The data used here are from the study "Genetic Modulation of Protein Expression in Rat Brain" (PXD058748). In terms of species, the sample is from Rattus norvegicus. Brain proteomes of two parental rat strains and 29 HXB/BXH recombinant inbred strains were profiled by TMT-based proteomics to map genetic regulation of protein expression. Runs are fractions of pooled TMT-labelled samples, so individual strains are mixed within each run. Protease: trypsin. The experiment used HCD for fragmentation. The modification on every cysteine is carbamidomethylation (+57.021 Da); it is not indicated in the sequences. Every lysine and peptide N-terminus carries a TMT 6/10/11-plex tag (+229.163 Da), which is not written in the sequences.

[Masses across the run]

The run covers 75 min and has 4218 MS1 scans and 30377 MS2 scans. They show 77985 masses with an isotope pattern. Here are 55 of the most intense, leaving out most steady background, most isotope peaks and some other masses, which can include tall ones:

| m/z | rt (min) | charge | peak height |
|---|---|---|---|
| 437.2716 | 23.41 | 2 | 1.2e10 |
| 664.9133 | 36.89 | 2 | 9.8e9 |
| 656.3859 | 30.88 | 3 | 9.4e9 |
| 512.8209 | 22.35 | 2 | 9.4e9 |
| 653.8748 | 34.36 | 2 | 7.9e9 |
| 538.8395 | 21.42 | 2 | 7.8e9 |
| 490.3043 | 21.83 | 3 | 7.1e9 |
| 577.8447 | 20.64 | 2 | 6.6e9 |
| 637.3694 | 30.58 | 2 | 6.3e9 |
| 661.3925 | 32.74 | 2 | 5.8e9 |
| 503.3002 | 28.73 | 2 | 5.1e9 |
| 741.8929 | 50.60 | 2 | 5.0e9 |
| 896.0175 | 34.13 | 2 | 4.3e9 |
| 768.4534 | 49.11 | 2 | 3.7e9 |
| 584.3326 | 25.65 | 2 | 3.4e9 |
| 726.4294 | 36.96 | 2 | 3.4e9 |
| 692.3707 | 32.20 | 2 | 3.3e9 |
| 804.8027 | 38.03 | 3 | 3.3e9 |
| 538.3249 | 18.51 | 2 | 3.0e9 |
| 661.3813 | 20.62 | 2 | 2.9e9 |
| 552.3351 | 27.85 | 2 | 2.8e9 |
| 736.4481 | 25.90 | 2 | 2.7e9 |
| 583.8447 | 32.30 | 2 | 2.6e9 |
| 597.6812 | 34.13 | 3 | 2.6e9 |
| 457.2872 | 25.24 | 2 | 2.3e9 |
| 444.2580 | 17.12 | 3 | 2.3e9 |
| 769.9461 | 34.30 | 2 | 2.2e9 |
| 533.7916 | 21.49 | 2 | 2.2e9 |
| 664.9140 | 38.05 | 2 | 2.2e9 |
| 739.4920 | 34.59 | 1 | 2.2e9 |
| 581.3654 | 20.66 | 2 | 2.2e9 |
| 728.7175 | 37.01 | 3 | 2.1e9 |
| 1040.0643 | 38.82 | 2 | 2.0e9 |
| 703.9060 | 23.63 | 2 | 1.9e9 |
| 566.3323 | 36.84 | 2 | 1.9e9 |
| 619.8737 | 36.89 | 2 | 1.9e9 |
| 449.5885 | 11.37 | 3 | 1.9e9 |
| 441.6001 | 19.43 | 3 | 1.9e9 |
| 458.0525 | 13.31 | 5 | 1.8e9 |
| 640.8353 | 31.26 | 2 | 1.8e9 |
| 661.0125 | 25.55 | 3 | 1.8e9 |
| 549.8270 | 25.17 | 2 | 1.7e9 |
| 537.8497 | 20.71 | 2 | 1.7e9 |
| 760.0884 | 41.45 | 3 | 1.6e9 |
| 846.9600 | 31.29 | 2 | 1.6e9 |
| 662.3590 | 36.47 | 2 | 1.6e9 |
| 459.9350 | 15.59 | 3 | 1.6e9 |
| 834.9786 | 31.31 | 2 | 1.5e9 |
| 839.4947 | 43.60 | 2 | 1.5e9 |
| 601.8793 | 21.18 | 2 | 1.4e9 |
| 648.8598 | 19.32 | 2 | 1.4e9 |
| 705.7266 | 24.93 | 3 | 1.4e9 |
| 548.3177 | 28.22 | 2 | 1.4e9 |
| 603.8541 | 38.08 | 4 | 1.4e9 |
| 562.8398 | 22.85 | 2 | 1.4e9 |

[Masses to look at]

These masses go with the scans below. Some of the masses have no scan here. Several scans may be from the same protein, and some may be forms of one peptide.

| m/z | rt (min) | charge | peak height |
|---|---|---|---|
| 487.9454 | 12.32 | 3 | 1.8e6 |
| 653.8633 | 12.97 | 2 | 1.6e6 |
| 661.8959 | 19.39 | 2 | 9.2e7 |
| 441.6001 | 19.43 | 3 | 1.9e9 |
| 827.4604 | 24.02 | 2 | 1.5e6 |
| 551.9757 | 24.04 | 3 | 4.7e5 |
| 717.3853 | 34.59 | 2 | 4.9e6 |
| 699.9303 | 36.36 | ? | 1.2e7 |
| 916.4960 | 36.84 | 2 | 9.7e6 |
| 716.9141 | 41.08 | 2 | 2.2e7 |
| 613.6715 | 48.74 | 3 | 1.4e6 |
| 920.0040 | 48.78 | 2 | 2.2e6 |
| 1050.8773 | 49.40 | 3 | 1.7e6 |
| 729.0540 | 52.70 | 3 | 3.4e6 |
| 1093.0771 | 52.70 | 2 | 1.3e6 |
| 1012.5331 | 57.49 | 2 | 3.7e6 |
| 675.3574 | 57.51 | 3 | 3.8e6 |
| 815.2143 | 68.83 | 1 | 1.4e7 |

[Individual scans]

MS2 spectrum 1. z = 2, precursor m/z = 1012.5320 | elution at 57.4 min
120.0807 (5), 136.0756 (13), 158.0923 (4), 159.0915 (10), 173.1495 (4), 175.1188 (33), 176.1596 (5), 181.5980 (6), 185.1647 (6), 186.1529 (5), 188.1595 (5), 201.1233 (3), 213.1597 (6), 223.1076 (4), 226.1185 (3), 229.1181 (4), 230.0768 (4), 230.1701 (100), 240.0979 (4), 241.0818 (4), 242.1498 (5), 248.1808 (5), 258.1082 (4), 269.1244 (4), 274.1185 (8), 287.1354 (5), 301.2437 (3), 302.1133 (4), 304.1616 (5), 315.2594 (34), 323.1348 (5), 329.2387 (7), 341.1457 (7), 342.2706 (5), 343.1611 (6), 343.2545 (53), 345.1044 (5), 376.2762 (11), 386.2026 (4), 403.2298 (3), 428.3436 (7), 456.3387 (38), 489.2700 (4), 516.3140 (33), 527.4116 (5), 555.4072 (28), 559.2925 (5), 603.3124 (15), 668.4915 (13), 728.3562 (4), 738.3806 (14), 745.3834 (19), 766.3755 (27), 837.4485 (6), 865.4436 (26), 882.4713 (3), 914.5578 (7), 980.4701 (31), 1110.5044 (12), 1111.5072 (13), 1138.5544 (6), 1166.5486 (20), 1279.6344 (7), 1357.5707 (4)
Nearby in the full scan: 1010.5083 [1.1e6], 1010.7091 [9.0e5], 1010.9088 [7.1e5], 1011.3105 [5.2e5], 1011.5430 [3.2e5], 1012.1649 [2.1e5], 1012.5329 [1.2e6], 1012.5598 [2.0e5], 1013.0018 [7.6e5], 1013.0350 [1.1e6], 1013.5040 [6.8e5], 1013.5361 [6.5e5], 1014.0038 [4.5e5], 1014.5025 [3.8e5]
Ions assigned:
  175.12 y1 +R
  304.16 y2 +E
  403.23 y3 +V
  516.31 y4 +L
  745.38 y6 +ND
  1110.50 y9 +SYD
  343.25 b1 +I
  456.34 b2 +I
  555.41 b3 +V
  668.49 b4 +I
  914.56 b6 +MD
  158.09 y1-NH3
  287.14 y2-NH3
  386.20 y3-NH3
  728.36 y6-NH3
  315.26 a1
  428.34 a2
  527.41 a3
  185.16 IV-CO internal
  201.12 DL-CO internal
  213.16 IV internal
  229.12 DL internal
  230.08 DN internal
  343.16 NDL internal
  345.10 DND internal
  136.08 Y immonium
  230.17 intact tag
  1111.51 y9 M+1
Peptide matches: {"IIVIMDSYDNDLVER": "99%"}

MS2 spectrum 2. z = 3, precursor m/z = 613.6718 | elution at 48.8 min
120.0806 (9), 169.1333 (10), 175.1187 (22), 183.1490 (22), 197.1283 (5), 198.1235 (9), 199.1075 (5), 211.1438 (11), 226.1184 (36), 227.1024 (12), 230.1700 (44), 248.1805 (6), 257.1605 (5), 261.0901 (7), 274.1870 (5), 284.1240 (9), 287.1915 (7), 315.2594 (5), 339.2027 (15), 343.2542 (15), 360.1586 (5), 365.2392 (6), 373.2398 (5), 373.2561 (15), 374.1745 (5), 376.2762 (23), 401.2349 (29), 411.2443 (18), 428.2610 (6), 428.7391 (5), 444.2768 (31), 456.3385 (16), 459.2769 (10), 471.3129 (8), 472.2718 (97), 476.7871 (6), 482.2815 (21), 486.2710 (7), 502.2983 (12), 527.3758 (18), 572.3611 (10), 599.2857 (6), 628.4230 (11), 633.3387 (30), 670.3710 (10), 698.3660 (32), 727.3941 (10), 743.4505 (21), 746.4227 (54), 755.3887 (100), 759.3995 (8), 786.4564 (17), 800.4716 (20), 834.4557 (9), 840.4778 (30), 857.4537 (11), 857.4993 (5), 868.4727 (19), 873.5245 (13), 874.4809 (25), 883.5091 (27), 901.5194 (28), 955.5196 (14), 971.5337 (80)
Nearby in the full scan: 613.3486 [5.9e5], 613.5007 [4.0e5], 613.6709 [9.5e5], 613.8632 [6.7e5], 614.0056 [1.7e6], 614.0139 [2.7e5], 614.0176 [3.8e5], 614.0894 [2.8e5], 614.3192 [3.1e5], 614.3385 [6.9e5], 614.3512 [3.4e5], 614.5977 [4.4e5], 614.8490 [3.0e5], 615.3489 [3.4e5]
Ions assigned:
  175.12 y1 +R
  274.19 y2 +V
  373.26 y3 +V
  502.30 y4 +E
  633.34 y5 +M
  746.42 y6 +L
  874.48 y7 +Q
  971.53 y8 +P
  486.27 y8++
  287.19 b1 +G
  401.23 b2 +N
  472.27 b3 +A
  698.37 b5 +PE
  755.39 b6 +G
  868.47 b7 +L
  257.16 y2-NH3
  857.45 y7-NH3
  428.74 y7-H2O++
  373.24 a2
  444.28 a3
  670.37 a5
  727.39 a6
  840.48 a7
  183.15 LP-CO internal
  198.12 PQ-CO internal
  199.11 PE-CO internal
  211.14 LP internal
  226.12 PQ internal
  227.10 PE internal
  261.09 ME internal
  284.12 PEG internal
  339.20 LPQ internal
  360.16 MEV internal
  374.17 LME internal
  599.29 PQLME internal
  230.17 intact tag
Peptide matches: {"GNAPEGLPQLMEVVR": "99%"}

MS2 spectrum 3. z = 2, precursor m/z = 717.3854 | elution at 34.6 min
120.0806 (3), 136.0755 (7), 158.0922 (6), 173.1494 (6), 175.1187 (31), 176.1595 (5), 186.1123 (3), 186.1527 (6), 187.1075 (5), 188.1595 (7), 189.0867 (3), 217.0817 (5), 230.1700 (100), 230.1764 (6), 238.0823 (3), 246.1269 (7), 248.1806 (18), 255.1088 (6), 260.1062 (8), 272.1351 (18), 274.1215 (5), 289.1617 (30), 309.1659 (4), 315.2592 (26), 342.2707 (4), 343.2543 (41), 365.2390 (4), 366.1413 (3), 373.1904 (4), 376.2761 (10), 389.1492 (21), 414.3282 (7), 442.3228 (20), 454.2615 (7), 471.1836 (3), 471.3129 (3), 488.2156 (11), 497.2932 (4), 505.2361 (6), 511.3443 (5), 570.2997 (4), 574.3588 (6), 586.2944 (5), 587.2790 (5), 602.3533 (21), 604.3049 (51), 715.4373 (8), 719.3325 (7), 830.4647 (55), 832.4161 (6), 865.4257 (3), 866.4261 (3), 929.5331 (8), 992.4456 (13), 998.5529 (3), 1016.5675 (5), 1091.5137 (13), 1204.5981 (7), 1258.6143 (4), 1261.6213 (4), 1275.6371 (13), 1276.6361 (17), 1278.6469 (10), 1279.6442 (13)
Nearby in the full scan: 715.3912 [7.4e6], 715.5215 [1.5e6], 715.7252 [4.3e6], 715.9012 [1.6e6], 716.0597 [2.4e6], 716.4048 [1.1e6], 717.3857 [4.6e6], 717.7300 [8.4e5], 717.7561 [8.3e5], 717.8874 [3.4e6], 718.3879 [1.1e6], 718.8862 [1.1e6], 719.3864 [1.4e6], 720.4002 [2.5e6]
Ions assigned:
  175.12 y1 +R
  289.16 y2 +N
  505.24 y4 +SE
  604.30 y5 +V
  719.33 y6 +D
  832.42 y7 +L
  992.45 y8 +C
  1091.51 y9 +V
  343.25 b1 +L
  442.32 b2 +V
  602.35 b3 +C
  715.44 b4 +L
  830.46 b5 +D
  929.53 b6 +V
  1016.57 b7 +S
  158.09 y1-NH3
  272.14 y2-NH3
  586.29 y5-H2O
  587.28 y5-NH3
  998.55 b7-H2O
  315.26 a1
  414.33 a2
  574.36 a3
  187.11 VS internal
  189.09 SE-CO internal
  217.08 SE internal
  246.13 CL-CO internal
  260.11 VC internal
  274.12 CL internal
  373.19 VCL internal
  389.15 CLD internal
  488.22 VCLD internal
  230.17 intact tag
Peptide matches: {"LVCLDVSENR": "99%"}

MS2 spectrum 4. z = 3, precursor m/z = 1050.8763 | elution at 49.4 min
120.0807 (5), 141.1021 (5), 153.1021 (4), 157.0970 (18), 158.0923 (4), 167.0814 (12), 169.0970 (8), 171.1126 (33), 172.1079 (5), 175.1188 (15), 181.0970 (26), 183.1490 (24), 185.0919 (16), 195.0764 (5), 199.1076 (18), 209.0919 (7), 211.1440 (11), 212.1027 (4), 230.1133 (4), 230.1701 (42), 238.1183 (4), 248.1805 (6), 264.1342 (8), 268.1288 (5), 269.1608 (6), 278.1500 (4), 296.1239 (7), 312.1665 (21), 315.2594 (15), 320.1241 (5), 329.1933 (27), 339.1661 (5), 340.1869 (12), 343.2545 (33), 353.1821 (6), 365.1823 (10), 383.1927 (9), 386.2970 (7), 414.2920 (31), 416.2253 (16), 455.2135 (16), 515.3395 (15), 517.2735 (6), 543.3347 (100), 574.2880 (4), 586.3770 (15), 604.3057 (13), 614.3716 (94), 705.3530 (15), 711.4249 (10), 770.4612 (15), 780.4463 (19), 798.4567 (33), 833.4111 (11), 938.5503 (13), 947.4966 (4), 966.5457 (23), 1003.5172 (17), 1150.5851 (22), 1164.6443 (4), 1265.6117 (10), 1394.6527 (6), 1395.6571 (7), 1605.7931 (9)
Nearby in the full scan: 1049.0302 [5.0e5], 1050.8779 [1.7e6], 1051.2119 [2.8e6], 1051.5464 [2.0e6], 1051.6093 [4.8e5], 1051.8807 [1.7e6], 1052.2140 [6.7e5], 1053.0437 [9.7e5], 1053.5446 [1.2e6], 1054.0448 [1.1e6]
Ions assigned:
  175.12 y1 +R
  329.19 y3 +PG
  416.23 y4 +S
  517.27 y5 +T
  604.31 y6 +S
  705.35 y7 +T
  353.18 y7++
  833.41 y8 +Q
  1003.52 y10 +GL
  1150.59 y11 +F
  1265.61 y12 +D
  1394.65 y13 +E
  343.25 b1 +L
  414.29 b2 +A
  543.33 b3 +E
  614.37 b4 +A
  711.42 b5 +P
  798.46 b6 +S
  966.55 b8 +PA
  1164.64 b10 +PT
  158.09 y1-NH3
  312.17 y3-NH3
  780.45 b6-H2O
  315.26 a1
  386.30 a2
  515.34 a3
  586.38 a4
  770.46 a6
  938.55 a8
  141.10 AP-CO internal
  157.10 PS-CO internal
  167.08 PS-H2O internal
  169.10 AP internal
  171.11 GL internal
  181.10 PT-H2O internal
  183.15 PL-CO internal
  185.09 PS internal
  199.11 PT internal
  211.14 PL internal
  212.10 QT-H2O internal
  230.11 QT internal
  320.12 DFG internal
  340.19 PLE internal
  383.19 PTPS internal
  455.21 PLED internal
  120.08 F immonium
  230.17 intact tag
  1395.66 y13 M+1
Peptide matches: {"LAEAPSPAPTPSPTPLEDFGLQTSTSPGR": "99%"}

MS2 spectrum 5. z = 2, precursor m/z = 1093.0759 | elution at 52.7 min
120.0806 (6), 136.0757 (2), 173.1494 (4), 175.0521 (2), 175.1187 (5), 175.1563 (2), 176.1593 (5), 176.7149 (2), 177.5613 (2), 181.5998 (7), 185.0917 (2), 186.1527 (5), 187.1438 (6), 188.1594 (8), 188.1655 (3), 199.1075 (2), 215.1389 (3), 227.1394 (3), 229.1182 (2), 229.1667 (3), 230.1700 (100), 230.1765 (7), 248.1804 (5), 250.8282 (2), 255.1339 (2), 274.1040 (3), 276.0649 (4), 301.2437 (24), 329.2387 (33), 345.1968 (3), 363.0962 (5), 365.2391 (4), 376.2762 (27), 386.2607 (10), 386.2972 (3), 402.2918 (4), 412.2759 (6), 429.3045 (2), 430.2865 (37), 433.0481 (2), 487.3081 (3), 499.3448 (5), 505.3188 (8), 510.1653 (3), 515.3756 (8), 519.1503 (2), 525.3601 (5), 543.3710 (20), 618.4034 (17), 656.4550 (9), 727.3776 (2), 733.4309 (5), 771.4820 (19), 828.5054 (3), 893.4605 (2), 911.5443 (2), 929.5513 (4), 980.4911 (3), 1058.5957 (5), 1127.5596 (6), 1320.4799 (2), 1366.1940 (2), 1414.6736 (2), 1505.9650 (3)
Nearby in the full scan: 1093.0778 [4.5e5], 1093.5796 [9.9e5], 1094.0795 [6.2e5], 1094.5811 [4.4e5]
Ions assigned:
  376.28 y1 +K
  505.32 y2 +E
  618.40 y3 +L
  733.43 y4 +D
  893.46 y5 +C
  980.49 y6 +S
  1127.56 y7 +F
  1414.67 y10 +GTE
  329.24 b1 +V
  430.29 b2 +T
  543.37 b3 +L
  656.46 b4 +L
  771.48 b5 +D
  828.51 b6 +G
  929.55 b7 +T
  1058.60 b8 +E
  487.31 y2-H2O
  412.28 b2-H2O
  525.36 b3-H2O
  911.54 b7-H2O
  301.24 a1
  402.29 a2
  515.38 a3
  187.14 TL-CO internal
  215.14 TL internal
  229.12 LD internal
  274.10 DGT internal
  276.06 CD internal
  363.10 SCD internal
  510.17 FSCD internal
  120.08 F immonium
  230.17 intact tag
Peptide matches: {"VTLLDGTEFSCDLEK": "99%"}

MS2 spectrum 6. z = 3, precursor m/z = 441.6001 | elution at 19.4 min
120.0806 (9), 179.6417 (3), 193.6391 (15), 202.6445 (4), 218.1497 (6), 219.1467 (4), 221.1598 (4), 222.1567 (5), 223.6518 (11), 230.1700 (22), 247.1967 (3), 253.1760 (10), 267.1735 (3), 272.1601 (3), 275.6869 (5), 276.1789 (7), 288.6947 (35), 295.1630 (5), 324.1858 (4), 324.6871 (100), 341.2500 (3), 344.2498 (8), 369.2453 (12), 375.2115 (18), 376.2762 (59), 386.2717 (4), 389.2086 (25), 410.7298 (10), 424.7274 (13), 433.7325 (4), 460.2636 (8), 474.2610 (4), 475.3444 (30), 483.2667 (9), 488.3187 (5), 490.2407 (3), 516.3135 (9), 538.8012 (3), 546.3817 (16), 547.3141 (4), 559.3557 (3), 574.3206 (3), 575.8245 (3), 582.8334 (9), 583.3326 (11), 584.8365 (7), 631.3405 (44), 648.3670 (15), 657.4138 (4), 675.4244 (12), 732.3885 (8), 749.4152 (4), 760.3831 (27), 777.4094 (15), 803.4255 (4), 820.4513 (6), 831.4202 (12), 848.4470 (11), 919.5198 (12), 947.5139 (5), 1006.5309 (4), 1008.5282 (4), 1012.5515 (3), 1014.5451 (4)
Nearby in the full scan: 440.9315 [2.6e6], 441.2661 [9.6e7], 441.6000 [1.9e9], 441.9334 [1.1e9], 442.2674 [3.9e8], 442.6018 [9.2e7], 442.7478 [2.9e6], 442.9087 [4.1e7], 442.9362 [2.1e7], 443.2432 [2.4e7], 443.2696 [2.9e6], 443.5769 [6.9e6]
Ions assigned:
  376.28 y1 +K
  475.34 y2 +V
  546.38 y3 +A
  675.42 y4 +E
  386.27 b1 +R
  193.64 b1++
  267.17 b2++ +F
  648.37 b3 +D
  324.69 b3++
  777.41 b4 +E
  389.21 b4++
  848.45 b5 +A
  424.73 b5++
  947.51 b6 +V
  474.26 b6++
  657.41 y4-H2O
  516.31 b2-NH3
  631.34 b3-NH3
  760.38 b4-NH3
  831.42 b5-NH3
  749.42 a4
  820.45 a5
  919.52 a6
  120.08 F immonium
  230.17 intact tag
Peptide matches: {"RFDEAVK": "99%"}

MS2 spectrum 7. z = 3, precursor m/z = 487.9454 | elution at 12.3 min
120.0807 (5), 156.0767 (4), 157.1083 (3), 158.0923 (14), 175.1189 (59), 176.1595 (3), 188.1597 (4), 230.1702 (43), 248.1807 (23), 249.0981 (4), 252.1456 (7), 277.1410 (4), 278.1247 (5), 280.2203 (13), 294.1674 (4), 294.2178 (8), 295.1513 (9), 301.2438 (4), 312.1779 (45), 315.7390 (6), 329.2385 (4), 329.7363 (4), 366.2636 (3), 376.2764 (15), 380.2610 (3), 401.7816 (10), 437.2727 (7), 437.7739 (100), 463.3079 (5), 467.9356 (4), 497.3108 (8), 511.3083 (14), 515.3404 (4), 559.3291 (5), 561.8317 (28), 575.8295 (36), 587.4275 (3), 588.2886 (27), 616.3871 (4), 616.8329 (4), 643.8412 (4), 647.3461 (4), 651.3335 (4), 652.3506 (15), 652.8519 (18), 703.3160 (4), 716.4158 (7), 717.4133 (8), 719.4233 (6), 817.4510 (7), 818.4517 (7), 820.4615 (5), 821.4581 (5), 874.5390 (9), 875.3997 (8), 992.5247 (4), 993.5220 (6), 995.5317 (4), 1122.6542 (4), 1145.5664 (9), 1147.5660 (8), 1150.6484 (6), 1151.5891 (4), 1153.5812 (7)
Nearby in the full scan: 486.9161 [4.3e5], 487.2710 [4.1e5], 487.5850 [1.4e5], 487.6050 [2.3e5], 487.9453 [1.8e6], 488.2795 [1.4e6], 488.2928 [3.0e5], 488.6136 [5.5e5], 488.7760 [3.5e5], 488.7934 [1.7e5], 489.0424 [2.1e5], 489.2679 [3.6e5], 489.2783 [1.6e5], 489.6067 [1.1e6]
Ions assigned:
  175.12 y1 +R
  312.18 y2 +H
  588.29 y4 +FE
  703.32 y5 +D
  875.40 y7 +AT
  587.43 b1 +K
  294.22 b1++
  329.74 b2++ +A
  380.26 b3++ +T
  874.54 b4 +D
  437.77 b4++
  511.31 b5++ +F
  1150.65 b6 +E
  575.83 b6++
  157.11 y1-H2O
  158.09 y1-NH3
  294.17 y2-H2O
  295.15 y2-NH3
  1122.65 a6
  120.08 F immonium
  230.17 intact tag
Peptide matches: {"KATDFEHR": "99%"}

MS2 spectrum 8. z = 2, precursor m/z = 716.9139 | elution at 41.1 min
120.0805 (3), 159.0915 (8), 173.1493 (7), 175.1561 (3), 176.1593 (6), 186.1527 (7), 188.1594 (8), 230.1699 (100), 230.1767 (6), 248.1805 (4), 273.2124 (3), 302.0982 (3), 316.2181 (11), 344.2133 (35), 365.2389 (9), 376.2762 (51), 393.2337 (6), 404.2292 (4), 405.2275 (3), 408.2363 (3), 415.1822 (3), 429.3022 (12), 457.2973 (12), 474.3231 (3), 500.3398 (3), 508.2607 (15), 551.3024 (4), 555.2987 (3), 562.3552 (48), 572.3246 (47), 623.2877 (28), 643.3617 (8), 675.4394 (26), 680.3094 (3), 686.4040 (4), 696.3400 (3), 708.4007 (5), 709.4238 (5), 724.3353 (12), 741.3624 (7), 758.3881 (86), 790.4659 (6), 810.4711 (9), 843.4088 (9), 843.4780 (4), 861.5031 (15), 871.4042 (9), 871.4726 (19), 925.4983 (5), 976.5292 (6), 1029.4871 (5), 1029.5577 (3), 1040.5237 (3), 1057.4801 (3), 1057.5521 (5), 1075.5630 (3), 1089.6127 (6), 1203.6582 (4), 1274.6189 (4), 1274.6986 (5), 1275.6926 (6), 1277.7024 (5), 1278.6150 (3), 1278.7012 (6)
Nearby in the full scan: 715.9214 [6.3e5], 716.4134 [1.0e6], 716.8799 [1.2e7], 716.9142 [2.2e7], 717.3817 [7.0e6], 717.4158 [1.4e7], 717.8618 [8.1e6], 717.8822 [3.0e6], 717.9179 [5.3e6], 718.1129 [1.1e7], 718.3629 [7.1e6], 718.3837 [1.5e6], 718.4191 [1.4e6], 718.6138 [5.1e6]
Ions assigned:
  376.28 y1 +K
  562.36 y2 +W
  675.44 y3 +I
  790.47 y4 +D
  861.50 y5 +A
  976.53 y6 +D
  1089.61 y7 +L
  344.21 b1 +N
  457.30 b2 +L
  572.32 b3 +D
  643.36 b4 +A
  758.39 b5 +D
  871.47 b6 +I
  1057.55 b7 +W
  555.30 b3-NH3
  741.36 b5-NH3
  1040.52 b7-NH3
  316.22 a1
  429.30 a2
  843.48 a6
  1029.56 a7
  708.40 p-NH3++
  302.10 DAD internal
  415.18 LDAD internal
  159.09 W immonium
  230.17 intact tag
Peptide matches: {"NLDADIWK": "99%"}

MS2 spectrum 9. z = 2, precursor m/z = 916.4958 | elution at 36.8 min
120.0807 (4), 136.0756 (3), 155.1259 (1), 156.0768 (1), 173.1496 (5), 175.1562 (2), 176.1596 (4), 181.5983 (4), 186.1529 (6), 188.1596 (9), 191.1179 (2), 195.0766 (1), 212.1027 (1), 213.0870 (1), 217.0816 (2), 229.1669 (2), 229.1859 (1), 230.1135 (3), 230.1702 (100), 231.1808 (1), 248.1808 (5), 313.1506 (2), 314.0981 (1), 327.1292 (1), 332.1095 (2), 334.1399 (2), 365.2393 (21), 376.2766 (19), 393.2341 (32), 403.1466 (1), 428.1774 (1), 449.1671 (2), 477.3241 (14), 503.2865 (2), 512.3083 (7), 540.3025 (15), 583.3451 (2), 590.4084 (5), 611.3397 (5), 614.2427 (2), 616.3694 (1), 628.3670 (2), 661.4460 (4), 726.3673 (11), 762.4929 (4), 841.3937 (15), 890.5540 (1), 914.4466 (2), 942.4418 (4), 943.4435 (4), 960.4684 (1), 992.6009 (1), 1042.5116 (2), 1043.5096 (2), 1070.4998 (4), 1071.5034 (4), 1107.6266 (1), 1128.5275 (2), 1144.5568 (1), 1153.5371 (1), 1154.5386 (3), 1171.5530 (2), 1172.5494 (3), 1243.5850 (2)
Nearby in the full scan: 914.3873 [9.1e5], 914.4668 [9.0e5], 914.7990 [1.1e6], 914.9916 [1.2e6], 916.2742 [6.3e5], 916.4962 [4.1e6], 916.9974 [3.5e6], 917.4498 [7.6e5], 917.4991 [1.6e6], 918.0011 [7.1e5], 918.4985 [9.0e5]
Ions assigned:
  376.28 y1 +K
  477.32 y2 +T
  590.41 y3 +L
  661.45 y4 +A
  762.49 y5 +T
  890.55 y6 +Q
  393.23 b1 +Y
  540.30 b2 +F
  611.34 b3 +A
  726.37 b4 +D
  841.39 b5 +D
  942.44 b6 +T
  1070.50 b7 +Q
  1171.55 b8 +T
  1153.54 b8-H2O
  365.24 a1
  512.31 a2
  583.35 a3
  914.45 a6
  1042.51 a7
  212.10 TQ-H2O internal
  217.08 DT internal
  230.11 TQ internal
  314.10 DDT-H2O internal
  332.11 DDT internal
  334.14 FAD internal
  403.15 ADDT internal
  449.17 FADD internal
  120.08 F immonium
  136.08 Y immonium
  230.17 intact tag
  943.44 b6 M+1
  1071.50 b7 M+1
Peptide matches: {"YFADDTQTALTK": "99%"}

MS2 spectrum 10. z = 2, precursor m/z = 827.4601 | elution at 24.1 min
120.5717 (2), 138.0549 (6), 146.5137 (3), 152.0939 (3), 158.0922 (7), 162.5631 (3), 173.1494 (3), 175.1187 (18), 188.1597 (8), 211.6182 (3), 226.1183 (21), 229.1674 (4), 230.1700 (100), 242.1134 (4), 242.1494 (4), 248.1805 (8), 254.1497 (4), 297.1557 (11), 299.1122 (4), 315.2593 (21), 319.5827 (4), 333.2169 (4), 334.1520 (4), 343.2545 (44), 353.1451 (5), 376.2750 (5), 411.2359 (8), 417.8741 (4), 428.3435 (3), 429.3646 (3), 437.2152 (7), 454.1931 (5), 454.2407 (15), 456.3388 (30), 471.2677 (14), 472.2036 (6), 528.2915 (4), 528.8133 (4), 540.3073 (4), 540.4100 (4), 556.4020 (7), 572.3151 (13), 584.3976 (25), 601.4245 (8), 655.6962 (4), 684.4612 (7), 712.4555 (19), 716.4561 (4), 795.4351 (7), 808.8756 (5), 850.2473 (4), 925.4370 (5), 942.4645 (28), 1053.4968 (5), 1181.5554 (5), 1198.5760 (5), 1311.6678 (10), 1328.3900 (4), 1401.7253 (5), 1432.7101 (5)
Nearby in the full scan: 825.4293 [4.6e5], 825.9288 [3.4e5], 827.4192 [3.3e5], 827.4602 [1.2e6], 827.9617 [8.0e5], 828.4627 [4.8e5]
Ions assigned:
  175.12 y1 +R
  471.27 y4 +PQA
  572.32 y5 +T
  942.46 y9
  1198.58 y11 +QQ
  1311.67 y12 +L
  343.25 b1 +L
  456.34 b2 +L
  584.40 b3 +Q
  712.46 b4 +Q
  158.09 y1-NH3
  454.24 y4-NH3
  925.44 y9-NH3
  1053.50 y10-NH3
  1181.56 y11-NH3
  315.26 a1
  428.34 a2
  556.40 a3
  684.46 a4
  226.12 QP internal
  242.11 PGS internal
  242.15 LQ internal
  297.16 PQA internal
  472.20 PGSET internal
  230.17 intact tag
Peptide matches: {"LLQQPGSETPQAR": "99%"}

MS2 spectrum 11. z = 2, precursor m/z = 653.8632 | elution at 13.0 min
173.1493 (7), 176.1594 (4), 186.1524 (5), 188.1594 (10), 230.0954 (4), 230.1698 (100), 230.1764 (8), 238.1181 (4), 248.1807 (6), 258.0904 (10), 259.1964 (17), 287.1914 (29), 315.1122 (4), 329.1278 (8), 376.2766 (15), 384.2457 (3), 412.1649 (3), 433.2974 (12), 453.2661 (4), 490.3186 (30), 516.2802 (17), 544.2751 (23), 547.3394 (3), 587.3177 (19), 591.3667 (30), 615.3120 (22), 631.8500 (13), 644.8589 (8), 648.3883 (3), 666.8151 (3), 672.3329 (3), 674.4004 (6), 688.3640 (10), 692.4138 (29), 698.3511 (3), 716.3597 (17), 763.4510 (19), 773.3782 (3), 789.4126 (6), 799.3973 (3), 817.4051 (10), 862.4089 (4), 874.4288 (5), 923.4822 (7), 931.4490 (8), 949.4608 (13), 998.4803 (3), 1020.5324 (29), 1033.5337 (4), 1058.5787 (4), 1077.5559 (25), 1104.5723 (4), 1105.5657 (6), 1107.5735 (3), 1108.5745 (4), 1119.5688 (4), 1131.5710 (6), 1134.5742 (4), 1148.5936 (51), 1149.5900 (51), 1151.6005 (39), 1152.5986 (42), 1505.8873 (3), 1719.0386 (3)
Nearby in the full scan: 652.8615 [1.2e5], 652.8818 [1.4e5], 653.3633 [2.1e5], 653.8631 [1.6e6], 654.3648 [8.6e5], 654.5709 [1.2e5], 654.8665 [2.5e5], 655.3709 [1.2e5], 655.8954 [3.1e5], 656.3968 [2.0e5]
Ions assigned:
  376.28 y1 +K
  433.30 y2 +G
  490.32 y3 +G
  591.37 y4 +T
  692.41 y5 +T
  763.45 y6 +A
  923.48 y7 +C
  1020.53 y8 +P
  287.19 b1 +G
  384.25 b2 +P
  544.28 b3 +C
  615.31 b4 +A
  716.36 b5 +T
  817.41 b6 +T
  874.43 b7 +G
  931.45 b8 +G
  674.40 y5-H2O
  698.35 b5-H2O
  799.40 b6-H2O
  259.20 a1
  516.28 a3
  587.32 a4
  688.36 a5
  789.41 a6
  644.86 p-H2O++
  329.13 PCA internal
  230.17 intact tag
Peptide matches: {"GPCATTGGK": "99%"}

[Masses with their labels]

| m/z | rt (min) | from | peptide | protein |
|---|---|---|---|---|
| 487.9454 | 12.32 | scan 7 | KATDFEHR | Pfkp |
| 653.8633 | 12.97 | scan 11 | GPCATTGGK | Scrib |
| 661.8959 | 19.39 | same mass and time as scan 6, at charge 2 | RFDEAVK | Pfkp |
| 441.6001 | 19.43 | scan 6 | RFDEAVK | Pfkp |
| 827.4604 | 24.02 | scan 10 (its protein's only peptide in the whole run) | LLQQPGSETPQAR | Samd10 (rests on one peptide) |
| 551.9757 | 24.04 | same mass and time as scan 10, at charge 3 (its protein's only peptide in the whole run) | LLQQPGSETPQAR | Samd10 (rests on one peptide) |
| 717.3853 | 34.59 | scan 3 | LVCLDVSENR | Scrib |
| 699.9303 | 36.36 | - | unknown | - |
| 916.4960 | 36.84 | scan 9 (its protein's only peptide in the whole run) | YFADDTQTALTK | Ufl1 (rests on one peptide) |
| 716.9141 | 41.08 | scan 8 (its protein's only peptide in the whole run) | NLDADIWK | Ubr4 (rests on one peptide) |
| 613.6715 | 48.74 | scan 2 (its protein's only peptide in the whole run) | GNAPEGLPQLMEVVR | Cnot1 (rests on one peptide) |
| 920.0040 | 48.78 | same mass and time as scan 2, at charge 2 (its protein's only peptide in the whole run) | GNAPEGLPQLMEVVR | Cnot1 (rests on one peptide) |
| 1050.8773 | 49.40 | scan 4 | LAEAPSPAPTPSPTPLEDFGLQTSTSPGR | Scrib |
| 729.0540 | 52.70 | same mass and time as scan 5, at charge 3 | VTLLDGTEFSCDLEK | Epb41l2 |
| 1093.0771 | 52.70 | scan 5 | VTLLDGTEFSCDLEK | Epb41l2 |
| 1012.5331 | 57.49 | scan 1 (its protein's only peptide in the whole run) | IIVIMDSYDNDLVER | Acsl1 (rests on one peptide) |
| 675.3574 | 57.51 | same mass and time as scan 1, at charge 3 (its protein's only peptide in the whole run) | IIVIMDSYDNDLVER | Acsl1 (rests on one peptide) |
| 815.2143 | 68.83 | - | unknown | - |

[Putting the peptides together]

- Scans 3, 4 and 11: 3 peptides of Scribble planar cell polarity protein (Scrib, A0ABK0LKA1). These scans cover residues 222-231, 1267-1275 and 1544-1572 of its 1663 residues.
- Scans 6 and 7: 2 peptides of ATP-dependent 6-phosphofructokinase, platelet type (Pfkp, P47860). These scans cover residues 375-381 and 737-744 of its 788 residues.